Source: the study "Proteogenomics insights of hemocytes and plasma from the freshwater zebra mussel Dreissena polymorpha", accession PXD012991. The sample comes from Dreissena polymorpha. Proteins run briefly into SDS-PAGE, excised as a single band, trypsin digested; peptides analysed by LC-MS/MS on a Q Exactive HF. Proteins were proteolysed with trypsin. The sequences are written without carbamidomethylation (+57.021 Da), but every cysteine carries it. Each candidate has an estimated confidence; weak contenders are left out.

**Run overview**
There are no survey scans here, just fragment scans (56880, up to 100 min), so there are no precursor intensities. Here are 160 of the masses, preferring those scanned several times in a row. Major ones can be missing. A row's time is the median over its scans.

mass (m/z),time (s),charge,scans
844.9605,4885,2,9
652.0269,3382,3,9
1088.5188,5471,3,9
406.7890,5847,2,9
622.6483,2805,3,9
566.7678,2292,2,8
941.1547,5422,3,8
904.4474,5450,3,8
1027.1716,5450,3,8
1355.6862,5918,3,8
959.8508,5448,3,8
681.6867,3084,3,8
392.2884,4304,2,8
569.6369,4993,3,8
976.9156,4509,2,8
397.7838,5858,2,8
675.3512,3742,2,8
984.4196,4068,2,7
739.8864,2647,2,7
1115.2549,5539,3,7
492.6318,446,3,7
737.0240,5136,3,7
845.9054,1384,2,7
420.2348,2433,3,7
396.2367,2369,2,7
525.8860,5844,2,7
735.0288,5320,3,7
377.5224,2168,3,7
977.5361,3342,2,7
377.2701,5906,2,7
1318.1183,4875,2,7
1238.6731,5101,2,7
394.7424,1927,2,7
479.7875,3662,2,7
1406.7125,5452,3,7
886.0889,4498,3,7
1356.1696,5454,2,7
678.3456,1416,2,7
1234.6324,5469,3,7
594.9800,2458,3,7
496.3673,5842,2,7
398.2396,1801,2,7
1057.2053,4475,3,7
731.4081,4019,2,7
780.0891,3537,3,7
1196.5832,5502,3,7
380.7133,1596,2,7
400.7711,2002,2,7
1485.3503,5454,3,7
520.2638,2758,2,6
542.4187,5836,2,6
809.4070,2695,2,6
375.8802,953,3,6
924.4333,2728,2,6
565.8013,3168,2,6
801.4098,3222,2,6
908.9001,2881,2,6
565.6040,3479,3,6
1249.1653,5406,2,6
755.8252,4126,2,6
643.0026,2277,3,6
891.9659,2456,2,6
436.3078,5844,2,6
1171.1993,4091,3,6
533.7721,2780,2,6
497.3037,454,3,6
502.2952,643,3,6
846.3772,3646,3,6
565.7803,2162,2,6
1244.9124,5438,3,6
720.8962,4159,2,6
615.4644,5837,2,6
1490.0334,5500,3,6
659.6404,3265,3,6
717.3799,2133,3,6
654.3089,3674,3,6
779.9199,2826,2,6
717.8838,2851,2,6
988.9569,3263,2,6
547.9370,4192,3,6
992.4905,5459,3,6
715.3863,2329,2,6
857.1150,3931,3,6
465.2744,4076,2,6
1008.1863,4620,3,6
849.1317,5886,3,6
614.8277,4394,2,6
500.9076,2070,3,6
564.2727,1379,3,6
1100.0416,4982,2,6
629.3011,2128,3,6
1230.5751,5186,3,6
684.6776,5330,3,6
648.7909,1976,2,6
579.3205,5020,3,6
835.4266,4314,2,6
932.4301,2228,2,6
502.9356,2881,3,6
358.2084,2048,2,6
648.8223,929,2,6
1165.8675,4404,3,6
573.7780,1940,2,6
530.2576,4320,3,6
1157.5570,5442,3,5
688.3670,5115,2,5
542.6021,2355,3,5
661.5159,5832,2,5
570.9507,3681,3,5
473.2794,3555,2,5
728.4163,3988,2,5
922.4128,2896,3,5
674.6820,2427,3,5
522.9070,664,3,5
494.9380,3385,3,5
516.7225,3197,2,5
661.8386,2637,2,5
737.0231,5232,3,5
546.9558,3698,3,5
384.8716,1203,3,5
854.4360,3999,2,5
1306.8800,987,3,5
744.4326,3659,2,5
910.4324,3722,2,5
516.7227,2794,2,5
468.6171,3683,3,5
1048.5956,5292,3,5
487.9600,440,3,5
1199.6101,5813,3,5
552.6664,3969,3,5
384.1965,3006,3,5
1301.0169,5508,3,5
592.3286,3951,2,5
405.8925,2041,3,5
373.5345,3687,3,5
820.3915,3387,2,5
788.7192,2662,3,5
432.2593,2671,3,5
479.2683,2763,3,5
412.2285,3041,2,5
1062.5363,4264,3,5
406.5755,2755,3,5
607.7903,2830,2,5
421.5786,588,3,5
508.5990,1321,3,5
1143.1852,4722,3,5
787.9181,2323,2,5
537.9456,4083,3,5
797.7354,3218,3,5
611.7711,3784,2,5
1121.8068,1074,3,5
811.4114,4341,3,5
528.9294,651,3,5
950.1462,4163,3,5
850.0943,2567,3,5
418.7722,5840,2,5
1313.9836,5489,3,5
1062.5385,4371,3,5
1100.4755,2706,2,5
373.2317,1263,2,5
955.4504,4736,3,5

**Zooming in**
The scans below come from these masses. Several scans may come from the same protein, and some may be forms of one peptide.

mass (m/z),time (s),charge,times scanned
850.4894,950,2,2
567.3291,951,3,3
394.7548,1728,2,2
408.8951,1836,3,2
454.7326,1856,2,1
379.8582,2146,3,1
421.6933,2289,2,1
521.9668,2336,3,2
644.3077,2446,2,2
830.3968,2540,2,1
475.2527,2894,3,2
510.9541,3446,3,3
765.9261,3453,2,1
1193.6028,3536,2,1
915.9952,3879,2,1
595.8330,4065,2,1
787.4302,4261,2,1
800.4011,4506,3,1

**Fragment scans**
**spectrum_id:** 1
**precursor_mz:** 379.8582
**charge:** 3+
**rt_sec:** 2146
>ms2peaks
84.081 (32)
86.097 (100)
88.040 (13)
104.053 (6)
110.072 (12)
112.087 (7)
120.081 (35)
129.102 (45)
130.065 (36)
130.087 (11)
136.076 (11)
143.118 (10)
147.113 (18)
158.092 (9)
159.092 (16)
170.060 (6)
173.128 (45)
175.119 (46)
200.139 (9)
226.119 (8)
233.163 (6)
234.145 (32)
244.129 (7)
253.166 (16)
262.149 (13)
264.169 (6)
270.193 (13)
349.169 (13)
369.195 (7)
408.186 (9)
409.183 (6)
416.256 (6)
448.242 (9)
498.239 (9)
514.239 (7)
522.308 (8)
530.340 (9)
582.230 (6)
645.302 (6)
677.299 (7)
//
Peak annotations:
mz,ion
84.08,imm. K-NH3
86.10,imm. L/I
88.04,a1+
104.05,imm. M
129.10,y1-H2O+
130.09,y1-NH3+
147.11,y1+
159.09,imm. W
226.12,b2-H2O+
234.15,y2+
244.13,b2+
349.17,y3+
448.24,y4+
Call: DKIWM[+15.9949]VDSK (0.99)
Source protein: Malic enzyme NAD-binding domain-containing protein (DPMN_050874, A0A9D4CIQ5)

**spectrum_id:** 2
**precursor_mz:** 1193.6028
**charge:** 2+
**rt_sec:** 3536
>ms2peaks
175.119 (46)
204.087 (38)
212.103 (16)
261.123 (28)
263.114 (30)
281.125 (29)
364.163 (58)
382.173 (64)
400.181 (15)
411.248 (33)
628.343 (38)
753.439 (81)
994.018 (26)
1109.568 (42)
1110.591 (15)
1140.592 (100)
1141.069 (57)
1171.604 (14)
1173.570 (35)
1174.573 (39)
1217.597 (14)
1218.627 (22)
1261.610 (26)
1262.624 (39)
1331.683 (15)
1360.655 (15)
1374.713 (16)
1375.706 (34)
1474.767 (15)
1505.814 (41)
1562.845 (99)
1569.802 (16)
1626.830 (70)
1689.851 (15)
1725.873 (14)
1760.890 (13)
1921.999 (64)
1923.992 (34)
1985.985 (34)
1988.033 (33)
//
Peak annotations:
mz,ion
175.12,y1+
212.10,b2+
281.13,b3-H2O+
382.17,b4-H2O+
400.18,b4+
411.25,y3+
753.44,y7+
1109.57,y11-CH4SO+
1173.57,y11+
1174.57,y11+ 13C
1505.81,y15-CH4SO+
1569.80,y15+
1626.83,y16+
1725.87,y17+
1985.99,y19+
Call: NPSTPYVGPISVGM[+15.9949]TDGATIHVR with an M+1 precursor (0.90)
Source protein: Galectin (DPMN_130760, A0A9D4H5P5)

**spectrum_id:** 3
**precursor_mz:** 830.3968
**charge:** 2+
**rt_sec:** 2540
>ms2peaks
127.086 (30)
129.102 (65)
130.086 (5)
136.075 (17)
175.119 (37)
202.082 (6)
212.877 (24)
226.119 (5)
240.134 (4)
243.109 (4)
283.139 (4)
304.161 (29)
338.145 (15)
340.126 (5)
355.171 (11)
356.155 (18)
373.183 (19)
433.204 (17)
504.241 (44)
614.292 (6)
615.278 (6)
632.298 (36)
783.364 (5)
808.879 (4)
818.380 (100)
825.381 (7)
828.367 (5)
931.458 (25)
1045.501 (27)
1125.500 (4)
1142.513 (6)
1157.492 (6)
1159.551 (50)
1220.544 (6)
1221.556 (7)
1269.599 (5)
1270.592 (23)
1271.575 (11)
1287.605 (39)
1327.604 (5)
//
Peak annotations:
mz,ion
175.12,y1+
202.08,b2+
243.11,QN internal
304.16,y2+
355.17,b3-H2O+
356.16,b3-NH3+
373.18,b3+
433.20,y3+
504.24,y4+
614.29,b10++
615.28,b5+
632.30,y5+
818.38,y6+
825.38,b7-NH3+
931.46,y7+
1045.50,y8+
1142.51,y9-NH3+
1159.55,y9+
1269.60,y10-H2O+
1270.59,y10-NH3+
1287.61,y10+
Call: NSK[+43.0058]QNNIWQAEER (0.90)
Source protein: Galectin (DPMN_130760, A0A9D4H5P5)

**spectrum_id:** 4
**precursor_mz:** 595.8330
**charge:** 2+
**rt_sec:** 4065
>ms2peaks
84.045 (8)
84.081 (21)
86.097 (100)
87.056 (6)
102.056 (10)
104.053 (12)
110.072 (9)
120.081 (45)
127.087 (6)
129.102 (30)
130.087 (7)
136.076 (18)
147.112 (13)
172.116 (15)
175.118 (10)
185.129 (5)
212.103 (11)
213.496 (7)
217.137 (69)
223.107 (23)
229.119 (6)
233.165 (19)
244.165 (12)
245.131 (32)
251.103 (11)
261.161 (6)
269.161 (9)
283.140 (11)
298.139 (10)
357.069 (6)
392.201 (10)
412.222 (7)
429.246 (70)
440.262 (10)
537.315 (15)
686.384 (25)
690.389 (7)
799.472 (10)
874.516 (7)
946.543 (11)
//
Peak annotations:
mz,ion
84.08,imm. K-NH3
86.10,imm. L/I
87.06,imm. N
104.05,imm. M
120.08,imm. F
129.10,y1-H2O+
130.09,y1-NH3+
147.11,y1+
212.10,PN internal
217.14,a2+
233.17,IF-CO internal
245.13,b2+
261.16,IF internal
283.14,PNA internal
392.20,b3+
412.22,y4-NH3+
429.25,y4+
686.38,y7+
799.47,y8+
946.54,y9+
Call: MIFISGIPNAK (0.99)
Source protein: Galectin (DPMN_130760, A0A9D4H5P5)

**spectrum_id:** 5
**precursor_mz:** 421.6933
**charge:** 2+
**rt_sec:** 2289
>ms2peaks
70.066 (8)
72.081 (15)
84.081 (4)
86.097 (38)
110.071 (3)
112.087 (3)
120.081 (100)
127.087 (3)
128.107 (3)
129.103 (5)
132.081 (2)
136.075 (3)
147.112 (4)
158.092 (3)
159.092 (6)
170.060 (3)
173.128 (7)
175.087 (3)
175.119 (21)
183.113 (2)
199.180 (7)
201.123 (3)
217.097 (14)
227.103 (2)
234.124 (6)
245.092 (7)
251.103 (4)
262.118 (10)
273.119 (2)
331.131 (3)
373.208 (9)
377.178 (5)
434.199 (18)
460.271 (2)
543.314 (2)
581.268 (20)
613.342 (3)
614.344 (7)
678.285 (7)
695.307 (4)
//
Peak annotations:
mz,ion
112.09,imm. R-NH3
120.08,imm. F
158.09,y1-NH3+
175.12,y1+
234.12,a2+
245.09,b2-NH3+
262.12,b2+
273.12,y2-NH3+
377.18,y3+
434.20,y4+
581.27,y5+
678.29,y6-NH3+
695.31,y6+
Call: FNFGSDR (0.99)
Source protein: Galectin (DPMN_130760, A0A9D4H5P5)

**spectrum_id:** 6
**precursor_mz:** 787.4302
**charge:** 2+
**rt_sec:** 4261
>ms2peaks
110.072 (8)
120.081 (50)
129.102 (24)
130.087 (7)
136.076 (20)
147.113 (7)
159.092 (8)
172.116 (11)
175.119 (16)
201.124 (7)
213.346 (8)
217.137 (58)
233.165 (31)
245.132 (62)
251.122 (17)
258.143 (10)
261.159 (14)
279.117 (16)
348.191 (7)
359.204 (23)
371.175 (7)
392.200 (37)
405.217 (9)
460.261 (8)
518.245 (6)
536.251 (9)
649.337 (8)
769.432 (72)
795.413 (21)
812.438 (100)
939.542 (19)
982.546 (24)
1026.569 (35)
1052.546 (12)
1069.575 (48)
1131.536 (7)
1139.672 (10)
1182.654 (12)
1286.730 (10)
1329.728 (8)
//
Compared with scan 4, this peptide measures about 383.19 Da heavier. Shared peaks include that scan's b2+ and b3+. Moved by the same mass: that scan's y4+ to 812.44 (y7+ here), y7+ to 1069.58 (y10+ here), y8+ to 1182.65 (y11+ here), y9+ to 1329.73 (y12+ here).
Peak annotations:
mz,ion
120.08,imm. F
175.12,y1+
201.12,IS internal
217.14,a2+
233.17,IF-CO internal
245.13,b2+
258.14,ISG internal
261.16,IF internal
348.19,FIS internal
359.20,y3+
392.20,b3+
405.22,FISG internal
649.34,b6+
795.41,y7-NH3+
812.44,y7+
982.55,y9+
1052.55,y10-NH3+
1069.58,y10+
1182.65,y11+
1329.73,y12+
Call: MIFISGIPNAK[+43.0058]PSR (0.85)
Source protein: Galectin (DPMN_130760, A0A9D4H5P5)

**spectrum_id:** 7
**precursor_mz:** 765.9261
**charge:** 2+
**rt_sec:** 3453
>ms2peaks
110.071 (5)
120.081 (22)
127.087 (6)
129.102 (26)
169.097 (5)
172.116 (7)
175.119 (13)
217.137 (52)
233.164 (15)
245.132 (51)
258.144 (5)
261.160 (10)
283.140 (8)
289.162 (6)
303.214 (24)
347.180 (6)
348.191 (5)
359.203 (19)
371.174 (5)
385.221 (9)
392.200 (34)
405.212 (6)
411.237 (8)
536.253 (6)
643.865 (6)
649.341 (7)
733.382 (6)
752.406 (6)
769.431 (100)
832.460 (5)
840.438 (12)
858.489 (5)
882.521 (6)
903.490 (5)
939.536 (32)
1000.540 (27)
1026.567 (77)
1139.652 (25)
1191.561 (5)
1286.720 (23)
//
Relative to scan 6, this peptide measures about 43.01 Da lighter. Shared peaks include scan 6's b2+, b3+, b6+, y1+ and y3+. Moved by the same mass: scan 6's y7+ to 769.43, y9+ to 939.54, y10+ to 1026.57, y11+ to 1139.65, y12+ to 1286.72.
Peak annotations:
mz,ion
120.08,imm. F
175.12,y1+
217.14,a2+
233.16,IF-CO internal
245.13,b2+
258.14,ISG internal
261.16,IF internal
283.14,PNA internal
348.19,FIS internal
359.20,y3+
385.22,y7++
392.20,b3+
405.21,FISG internal
411.24,PNAK internal
643.87,y12++
649.34,b6+
752.41,y7-NH3+
769.43,y7+
882.52,y8+
939.54,y9+
1026.57,y10+
1139.65,y11+
1286.72,y12+
Call: MIFISGIPNAKPSR (0.99)
Source protein: Galectin (DPMN_130760, A0A9D4H5P5)

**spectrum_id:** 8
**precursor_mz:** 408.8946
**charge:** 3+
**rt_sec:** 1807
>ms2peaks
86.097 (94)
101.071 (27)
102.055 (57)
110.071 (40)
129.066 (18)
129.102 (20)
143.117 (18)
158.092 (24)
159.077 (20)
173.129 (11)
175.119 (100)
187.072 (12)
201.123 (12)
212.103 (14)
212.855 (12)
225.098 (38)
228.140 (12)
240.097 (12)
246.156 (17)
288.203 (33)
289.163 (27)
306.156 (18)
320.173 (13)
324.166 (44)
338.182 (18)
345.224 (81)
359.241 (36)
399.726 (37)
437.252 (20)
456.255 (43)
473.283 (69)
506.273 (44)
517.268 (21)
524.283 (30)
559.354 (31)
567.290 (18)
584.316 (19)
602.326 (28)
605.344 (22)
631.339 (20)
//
Peak annotations:
mz,ion
86.10,imm. L/I
101.07,imm. Q
102.06,imm. E
110.07,imm. H
158.09,y1-NH3+
173.13,IS-CO internal
175.12,y1+
201.12,IS internal
225.10,SH internal
288.20,y2+
306.16,b3-H2O+
320.17,SHI-H2O internal
324.17,b3+
338.18,SHI internal
345.22,y3+
437.25,b4+
456.26,y4-NH3+
473.28,y4+
506.27,b5-H2O+
517.27,b10-NH3++
524.28,b5+
584.32,y5-H2O+
602.33,y5+
605.34,b6-H2O+
Call: VSHISVEQGIR (0.99)
Source protein: Galectin (DPMN_130760, A0A9D4H5P5)

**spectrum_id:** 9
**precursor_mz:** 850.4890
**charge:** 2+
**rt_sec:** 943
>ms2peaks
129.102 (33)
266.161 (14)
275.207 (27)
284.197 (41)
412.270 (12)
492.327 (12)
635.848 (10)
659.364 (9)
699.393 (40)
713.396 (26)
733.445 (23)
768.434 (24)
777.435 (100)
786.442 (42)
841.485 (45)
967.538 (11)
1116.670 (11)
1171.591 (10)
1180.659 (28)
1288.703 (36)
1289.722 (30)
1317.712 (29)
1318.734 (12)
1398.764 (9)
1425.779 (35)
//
Peak annotations:
mz,ion
129.10,y1-H2O+
266.16,HK internal
275.21,y2+
284.20,b3+
412.27,y3+
635.85,b14-H2O++
659.36,y13++
713.40,b15++
733.45,b7+
768.43,b16-H2O++
777.44,b16++
841.49,precursor-H2O++
967.54,y10+
1180.66,y12+
1288.70,b14+
1317.71,y13+
1398.76,y14-H2O+
1425.78,b15+
Call: GLIVHGRPSGGISGHKK (0.90)
Source protein: Malic enzyme NAD-binding domain-containing protein (DPMN_050874, A0A9D4CIQ5)

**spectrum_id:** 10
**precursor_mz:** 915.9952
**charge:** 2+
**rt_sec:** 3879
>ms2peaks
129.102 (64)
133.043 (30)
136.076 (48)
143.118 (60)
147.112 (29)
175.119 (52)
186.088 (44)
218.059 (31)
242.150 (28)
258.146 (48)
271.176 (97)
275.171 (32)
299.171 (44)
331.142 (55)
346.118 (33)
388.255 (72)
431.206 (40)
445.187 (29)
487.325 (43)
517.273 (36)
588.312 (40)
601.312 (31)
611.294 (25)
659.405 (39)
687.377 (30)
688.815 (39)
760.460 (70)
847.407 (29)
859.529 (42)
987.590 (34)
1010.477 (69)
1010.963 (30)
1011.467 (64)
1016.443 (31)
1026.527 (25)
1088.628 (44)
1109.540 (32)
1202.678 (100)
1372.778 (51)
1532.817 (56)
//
Peak annotations:
mz,ion
129.10,y1-H2O+
133.04,imm. C(cam)
147.11,y1+
186.09,b3+
218.06,CG internal
242.15,LQ internal
258.15,y2-NH3+
271.18,a4+
275.17,y2+
299.17,b4+
331.14,GIC internal
388.26,y3+
445.19,CGIN internal
487.33,y4+
611.29,b7-H2O+
659.41,y6+
760.46,y7+
859.53,y8+
987.59,y9+
1088.63,y10+
1202.68,y11+
1372.78,y13+
1532.82,y14+
Call: GAGICGINTQVTTAVLQK (0.99)
Source protein: Uncharacterized protein (DPMN_037518, A0A9D4RME7)

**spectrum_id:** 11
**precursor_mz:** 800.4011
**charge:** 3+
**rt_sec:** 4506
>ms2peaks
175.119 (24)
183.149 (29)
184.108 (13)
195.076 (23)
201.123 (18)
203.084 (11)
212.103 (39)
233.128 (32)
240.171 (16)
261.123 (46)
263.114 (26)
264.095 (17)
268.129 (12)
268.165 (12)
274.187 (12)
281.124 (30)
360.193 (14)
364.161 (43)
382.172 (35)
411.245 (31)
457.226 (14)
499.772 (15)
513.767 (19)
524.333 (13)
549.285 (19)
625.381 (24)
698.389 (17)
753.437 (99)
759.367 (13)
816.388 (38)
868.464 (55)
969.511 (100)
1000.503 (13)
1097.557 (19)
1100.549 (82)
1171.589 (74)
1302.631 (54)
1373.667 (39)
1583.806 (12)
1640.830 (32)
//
Peak annotations: -
Call: unidentified

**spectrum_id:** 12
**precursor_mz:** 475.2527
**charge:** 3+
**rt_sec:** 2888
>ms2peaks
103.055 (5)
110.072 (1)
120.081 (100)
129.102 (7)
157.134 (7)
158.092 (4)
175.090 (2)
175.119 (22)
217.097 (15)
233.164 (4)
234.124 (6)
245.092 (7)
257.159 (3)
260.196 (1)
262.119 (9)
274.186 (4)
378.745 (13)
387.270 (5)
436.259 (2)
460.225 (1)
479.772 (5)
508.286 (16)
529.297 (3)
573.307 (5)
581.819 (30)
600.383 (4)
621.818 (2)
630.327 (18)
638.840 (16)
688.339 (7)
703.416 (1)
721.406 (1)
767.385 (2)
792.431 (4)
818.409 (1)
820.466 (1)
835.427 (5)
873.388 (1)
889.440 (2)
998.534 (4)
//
Peak annotations:
mz,ion
120.08,imm. F
158.09,y1-NH3+
175.12,y1+
234.12,a2+
245.09,b2-NH3+
257.16,y2-NH3+
262.12,b2+
274.19,y2+
378.75,y6++
387.27,y3+
436.26,y7++
479.77,y8++
508.29,y9++
573.31,y10-NH3++
581.82,y10++
600.38,y5+
630.33,y11-NH3++
638.84,y11++
998.53,y9-NH3+
Call: FNFGSDRNVIVR (0.99)
Source protein: Galectin (DPMN_130760, A0A9D4H5P5)

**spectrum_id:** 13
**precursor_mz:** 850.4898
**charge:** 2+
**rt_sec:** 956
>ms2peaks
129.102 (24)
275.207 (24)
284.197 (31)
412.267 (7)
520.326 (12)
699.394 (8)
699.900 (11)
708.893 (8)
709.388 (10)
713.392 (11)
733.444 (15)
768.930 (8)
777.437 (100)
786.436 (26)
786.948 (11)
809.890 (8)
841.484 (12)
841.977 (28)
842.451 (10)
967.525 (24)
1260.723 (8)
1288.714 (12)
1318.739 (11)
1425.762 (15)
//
The same precursor as scan 9 and at about the same time. Recurring here: scan 9's b7+, b14+, b15+, b15++, b16++, y2+, y3+ and y10+.
Peak annotations:
mz,ion
129.10,y1-H2O+
275.21,y2+
284.20,b3+
412.27,y3+
520.33,b5+
708.89,y14++
709.39,y14++ 13C
713.39,b15++
733.44,b7+
768.93,b16-NH3++
777.44,b16++
841.48,precursor-H2O++
841.98,precursor-NH3++
967.53,y10+
1260.72,a14+
1288.71,b14+
1425.76,b15+
Call: GLIVHGRPSGGISGHKK (0.90)
Source protein: Malic enzyme NAD-binding domain-containing protein (DPMN_050874, A0A9D4CIQ5)

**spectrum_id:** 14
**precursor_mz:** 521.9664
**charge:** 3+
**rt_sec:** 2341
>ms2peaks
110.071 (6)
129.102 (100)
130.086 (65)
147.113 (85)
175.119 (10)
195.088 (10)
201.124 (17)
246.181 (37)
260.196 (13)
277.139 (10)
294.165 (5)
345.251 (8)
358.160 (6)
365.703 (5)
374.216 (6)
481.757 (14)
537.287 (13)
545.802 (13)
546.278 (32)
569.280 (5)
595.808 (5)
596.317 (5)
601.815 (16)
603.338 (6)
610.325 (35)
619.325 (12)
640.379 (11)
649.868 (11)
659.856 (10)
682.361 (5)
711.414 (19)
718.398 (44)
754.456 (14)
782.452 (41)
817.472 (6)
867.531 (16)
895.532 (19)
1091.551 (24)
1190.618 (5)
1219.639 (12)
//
Peak annotations:
mz,ion
110.07,imm. H
129.10,y1-H2O+
130.09,y1-NH3+
147.11,y1+
246.18,y2+
294.17,HR internal
345.25,y3+
358.16,EEV internal
365.70,b6-NH3++
374.22,b6++
537.29,b9-NH3++
545.80,b9++
601.82,b10-NH3++
603.34,y5+
610.33,b10++
649.87,y11++
659.86,b11++
718.40,y12++
817.47,y7+
1219.64,b10+
Call: KHRPIDTLEEVVK (0.99)
Source protein: Malic enzyme NAD-binding domain-containing protein (DPMN_050874, A0A9D4CIQ5)

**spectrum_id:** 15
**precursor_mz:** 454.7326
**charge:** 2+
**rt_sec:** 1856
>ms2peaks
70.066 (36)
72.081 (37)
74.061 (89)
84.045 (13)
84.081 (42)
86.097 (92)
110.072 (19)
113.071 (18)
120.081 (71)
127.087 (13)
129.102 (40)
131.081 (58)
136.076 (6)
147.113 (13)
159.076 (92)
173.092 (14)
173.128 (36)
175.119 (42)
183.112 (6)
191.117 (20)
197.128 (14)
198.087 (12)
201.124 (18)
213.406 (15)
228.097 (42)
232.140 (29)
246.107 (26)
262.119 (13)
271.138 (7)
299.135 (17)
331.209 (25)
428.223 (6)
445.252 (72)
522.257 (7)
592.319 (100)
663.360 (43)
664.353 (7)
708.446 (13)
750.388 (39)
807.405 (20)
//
Peak annotations:
mz,ion
72.08,imm. V
74.06,a1+
120.08,imm. F
131.08,a2+
159.08,b2+
175.12,y1+
228.10,b3-H2O+
232.14,y2+
246.11,b3+
262.12,FN internal
271.14,NVG internal
299.14,b4-H2O+
331.21,y3+
428.22,y4-NH3+
445.25,y4+
592.32,y5+
663.36,y6+
750.39,y7+
807.41,y8+
Call: TGSAFNVGR (0.99)
Source protein: Uncharacterized protein (DPMN_113373, A0A9D4KHE4)

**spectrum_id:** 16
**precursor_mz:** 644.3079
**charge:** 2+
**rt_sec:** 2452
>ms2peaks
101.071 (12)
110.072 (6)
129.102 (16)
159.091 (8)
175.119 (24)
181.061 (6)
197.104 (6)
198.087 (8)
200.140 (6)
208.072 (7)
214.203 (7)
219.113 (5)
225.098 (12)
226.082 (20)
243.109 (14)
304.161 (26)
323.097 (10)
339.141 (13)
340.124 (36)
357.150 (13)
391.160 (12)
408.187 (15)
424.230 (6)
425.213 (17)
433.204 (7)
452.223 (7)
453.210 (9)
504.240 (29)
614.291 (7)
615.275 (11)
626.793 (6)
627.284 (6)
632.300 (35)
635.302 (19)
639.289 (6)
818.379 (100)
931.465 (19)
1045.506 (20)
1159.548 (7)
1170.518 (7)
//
Against scan 3, this peptide measures about 372.18 Da lighter. The peaks in common include scan 3's y2+, y3+, y4+, y5+, y6+, y7+, y8+ and y9+.
Peak annotations:
mz,ion
101.07,a1+
159.09,imm. W
175.12,y1+
225.10,b2-H2O+
226.08,b2-NH3+
243.11,b2+
304.16,y2+
339.14,b3-H2O+
340.12,b3-NH3+
357.15,b3+
433.20,y3+
452.22,b4-H2O+
453.21,b4-NH3+
504.24,y4+
614.29,y5-H2O+
615.28,y5-NH3+
632.30,y5+
635.30,precursor-H2O++
639.29,b5-NH3+
818.38,y6+
931.47,y7+
1045.51,y8+
1159.55,y9+
Call: QNNIWQAEER (0.99)
Source protein: Galectin (DPMN_130760, A0A9D4H5P5)

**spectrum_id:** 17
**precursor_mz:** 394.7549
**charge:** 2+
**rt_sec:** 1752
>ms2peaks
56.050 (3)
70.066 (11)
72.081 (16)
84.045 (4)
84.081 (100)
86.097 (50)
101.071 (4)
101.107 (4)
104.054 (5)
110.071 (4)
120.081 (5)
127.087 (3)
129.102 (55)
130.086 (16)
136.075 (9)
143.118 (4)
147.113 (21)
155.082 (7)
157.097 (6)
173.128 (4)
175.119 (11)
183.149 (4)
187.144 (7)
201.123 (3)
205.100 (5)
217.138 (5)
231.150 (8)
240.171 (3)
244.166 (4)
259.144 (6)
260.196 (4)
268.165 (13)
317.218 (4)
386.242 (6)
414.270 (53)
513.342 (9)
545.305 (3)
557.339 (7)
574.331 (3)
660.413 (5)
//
Peak annotations:
mz,ion
70.07,imm. P
72.08,imm. V
84.08,imm. K-NH3
86.10,imm. L/I
101.11,a1+
120.08,imm. F
127.09,PG-CO internal
129.10,y1-H2O+
130.09,y1-NH3+
147.11,y1+
155.08,PG internal
259.14,b2-NH3+
260.20,y2+
268.17,PGL internal
317.22,y3+
386.24,precursor-NH3++
414.27,y4+
513.34,y5+
660.41,y6+
Call: KFVPGLK (0.99)
Source protein: Uncharacterized protein (DPMN_037518, A0A9D4RME7)

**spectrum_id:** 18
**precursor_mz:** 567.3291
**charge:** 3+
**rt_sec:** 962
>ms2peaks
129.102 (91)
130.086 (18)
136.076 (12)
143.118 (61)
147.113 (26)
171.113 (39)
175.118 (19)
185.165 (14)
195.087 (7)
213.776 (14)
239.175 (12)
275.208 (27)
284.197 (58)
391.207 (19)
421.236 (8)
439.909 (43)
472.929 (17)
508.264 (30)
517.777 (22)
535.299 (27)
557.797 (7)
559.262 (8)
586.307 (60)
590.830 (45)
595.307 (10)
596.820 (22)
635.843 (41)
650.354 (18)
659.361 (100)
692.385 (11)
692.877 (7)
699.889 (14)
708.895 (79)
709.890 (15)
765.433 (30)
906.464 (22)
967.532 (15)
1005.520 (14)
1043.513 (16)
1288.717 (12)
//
Same neutral mass as scan 13, at another charge and at about the same time. Recurring here: scan 13's b3+, b14+, y2+, y10+ and y14++.
Peak annotations:
mz,ion
129.10,y1-H2O+
130.09,y1-NH3+
143.12,a2+
147.11,y1+
171.11,b2+
195.09,HG internal
275.21,y2+
284.20,b3+
472.93,y14+++
590.83,y12++
650.35,y13-H2O++
659.36,y13++
699.89,y14-H2O++
708.90,y14++
765.43,y15++
967.53,y10+
1288.72,b14+
Call: GLIVHGRPSGGISGHKK (0.99)
Source protein: Malic enzyme NAD-binding domain-containing protein (DPMN_050874, A0A9D4CIQ5)

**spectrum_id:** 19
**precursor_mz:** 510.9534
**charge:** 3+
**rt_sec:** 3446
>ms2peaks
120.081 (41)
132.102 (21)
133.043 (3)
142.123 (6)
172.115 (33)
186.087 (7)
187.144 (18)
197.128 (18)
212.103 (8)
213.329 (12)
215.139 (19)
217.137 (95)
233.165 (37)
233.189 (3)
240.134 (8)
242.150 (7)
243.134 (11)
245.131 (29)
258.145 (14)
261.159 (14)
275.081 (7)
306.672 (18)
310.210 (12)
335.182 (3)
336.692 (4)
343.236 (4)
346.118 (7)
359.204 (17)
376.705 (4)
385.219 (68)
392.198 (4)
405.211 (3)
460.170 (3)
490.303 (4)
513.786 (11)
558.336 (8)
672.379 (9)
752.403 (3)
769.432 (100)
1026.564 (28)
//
The same neutral mass as scan 7, at another charge and at about the same time. The peaks in common include scan 7's b2+, b3+, y3+, y7+, y7++ and y10+.
Peak annotations:
mz,ion
120.08,imm. F
186.09,NA internal
212.10,PN internal
217.14,a2+
233.17,IF-CO internal
240.13,ISG-H2O internal
245.13,b2+
258.15,ISG internal
261.16,IF internal
336.69,y6++
359.20,y3+
376.71,y7-NH3++
385.22,y7++
392.20,b3+
405.21,FISG internal
513.79,y10++
558.34,y5+
672.38,y6+
752.40,y7-NH3+
769.43,y7+
1026.56,y10+
Call: MIFISGIPNAKPSR (0.99)
Source protein: Galectin (DPMN_130760, A0A9D4H5P5)

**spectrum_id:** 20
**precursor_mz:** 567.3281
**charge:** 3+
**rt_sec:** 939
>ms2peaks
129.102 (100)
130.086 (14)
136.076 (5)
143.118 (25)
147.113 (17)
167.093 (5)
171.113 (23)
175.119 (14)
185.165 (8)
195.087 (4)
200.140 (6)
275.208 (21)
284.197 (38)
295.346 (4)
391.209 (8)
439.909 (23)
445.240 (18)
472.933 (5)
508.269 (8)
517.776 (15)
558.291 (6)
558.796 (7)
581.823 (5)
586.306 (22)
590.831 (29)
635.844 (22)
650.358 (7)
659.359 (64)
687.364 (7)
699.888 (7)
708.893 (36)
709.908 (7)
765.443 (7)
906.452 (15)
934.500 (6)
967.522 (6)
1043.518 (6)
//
The same neutral mass as scan 9, in a different charge state and at about the same time. Shared peaks include that scan's b3+, y2+ and y13++.
Peak annotations:
mz,ion
129.10,y1-H2O+
130.09,y1-NH3+
143.12,a2+
147.11,y1+
167.09,HG-CO internal
171.11,b2+
195.09,HG internal
275.21,y2+
284.20,b3+
472.93,y14+++
581.82,y12-H2O++
590.83,y12++
650.36,y13-H2O++
659.36,y13++
699.89,y14-H2O++
708.89,y14++
765.44,y15++
Call: GLIVHGRPSGGISGHKK (0.90)
Source protein: Malic enzyme NAD-binding domain-containing protein (DPMN_050874, A0A9D4CIQ5)

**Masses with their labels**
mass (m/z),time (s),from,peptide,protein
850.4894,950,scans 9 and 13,GLIVHGRPSGGISGHKK,Malic enzyme NAD-binding domain-containing protein (A0A9D4CIQ5)
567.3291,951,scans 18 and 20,GLIVHGRPSGGISGHKK,Malic enzyme NAD-binding domain-containing protein (A0A9D4CIQ5)
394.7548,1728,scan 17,KFVPGLK,Uncharacterized protein (A0A9D4RME7)
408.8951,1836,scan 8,VSHISVEQGIR,Galectin (A0A9D4H5P5)
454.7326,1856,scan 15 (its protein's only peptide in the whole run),TGSAFNVGR,Uncharacterized protein (A0A9D4KHE4) (rests on one peptide)
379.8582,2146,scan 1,DKIWM[+15.9949]VDSK,Malic enzyme NAD-binding domain-containing protein (A0A9D4CIQ5)
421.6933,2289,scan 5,FNFGSDR,Galectin (A0A9D4H5P5)
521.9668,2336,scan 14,KHRPIDTLEEVVK,Malic enzyme NAD-binding domain-containing protein (A0A9D4CIQ5)
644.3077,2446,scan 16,QNNIWQAEER,Galectin (A0A9D4H5P5)
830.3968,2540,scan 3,NSK[+43.0058]QNNIWQAEER,Galectin (A0A9D4H5P5)
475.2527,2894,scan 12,FNFGSDRNVIVR,Galectin (A0A9D4H5P5)
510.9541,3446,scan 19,MIFISGIPNAKPSR,Galectin (A0A9D4H5P5)
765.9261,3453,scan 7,MIFISGIPNAKPSR,Galectin (A0A9D4H5P5)
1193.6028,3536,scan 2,NPSTPYVGPISVGM[+15.9949]TDGATIHVR with an M+1 precursor,Galectin (A0A9D4H5P5)
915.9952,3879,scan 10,GAGICGINTQVTTAVLQK,Uncharacterized protein (A0A9D4RME7)
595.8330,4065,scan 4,MIFISGIPNAK,Galectin (A0A9D4H5P5)
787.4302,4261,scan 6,MIFISGIPNAK[+43.0058]PSR,Galectin (A0A9D4H5P5)
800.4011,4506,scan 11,unknown,-

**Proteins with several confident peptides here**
- Scans 1, 9, 13, 14, 18 and 20: 3 peptides of Malic enzyme NAD-binding domain-containing protein (DPMN_050874, A0A9D4CIQ5). These scans cover residues 13-38 and 43-55 of its 70 residues.
- Scans 2, 3, 4, 5, 6, 7, 8, 12, 16 and 19: 8 peptides of Galectin (DPMN_130760, A0A9D4H5P5). These scans cover residues 7-29, 127-137, 185-198 and 220-244 of its 307 residues.
- Scans 10 and 17: 2 peptides of Uncharacterized protein (DPMN_037518, A0A9D4RME7). These scans cover residues 263-269 and 363-380 of its 380 residues.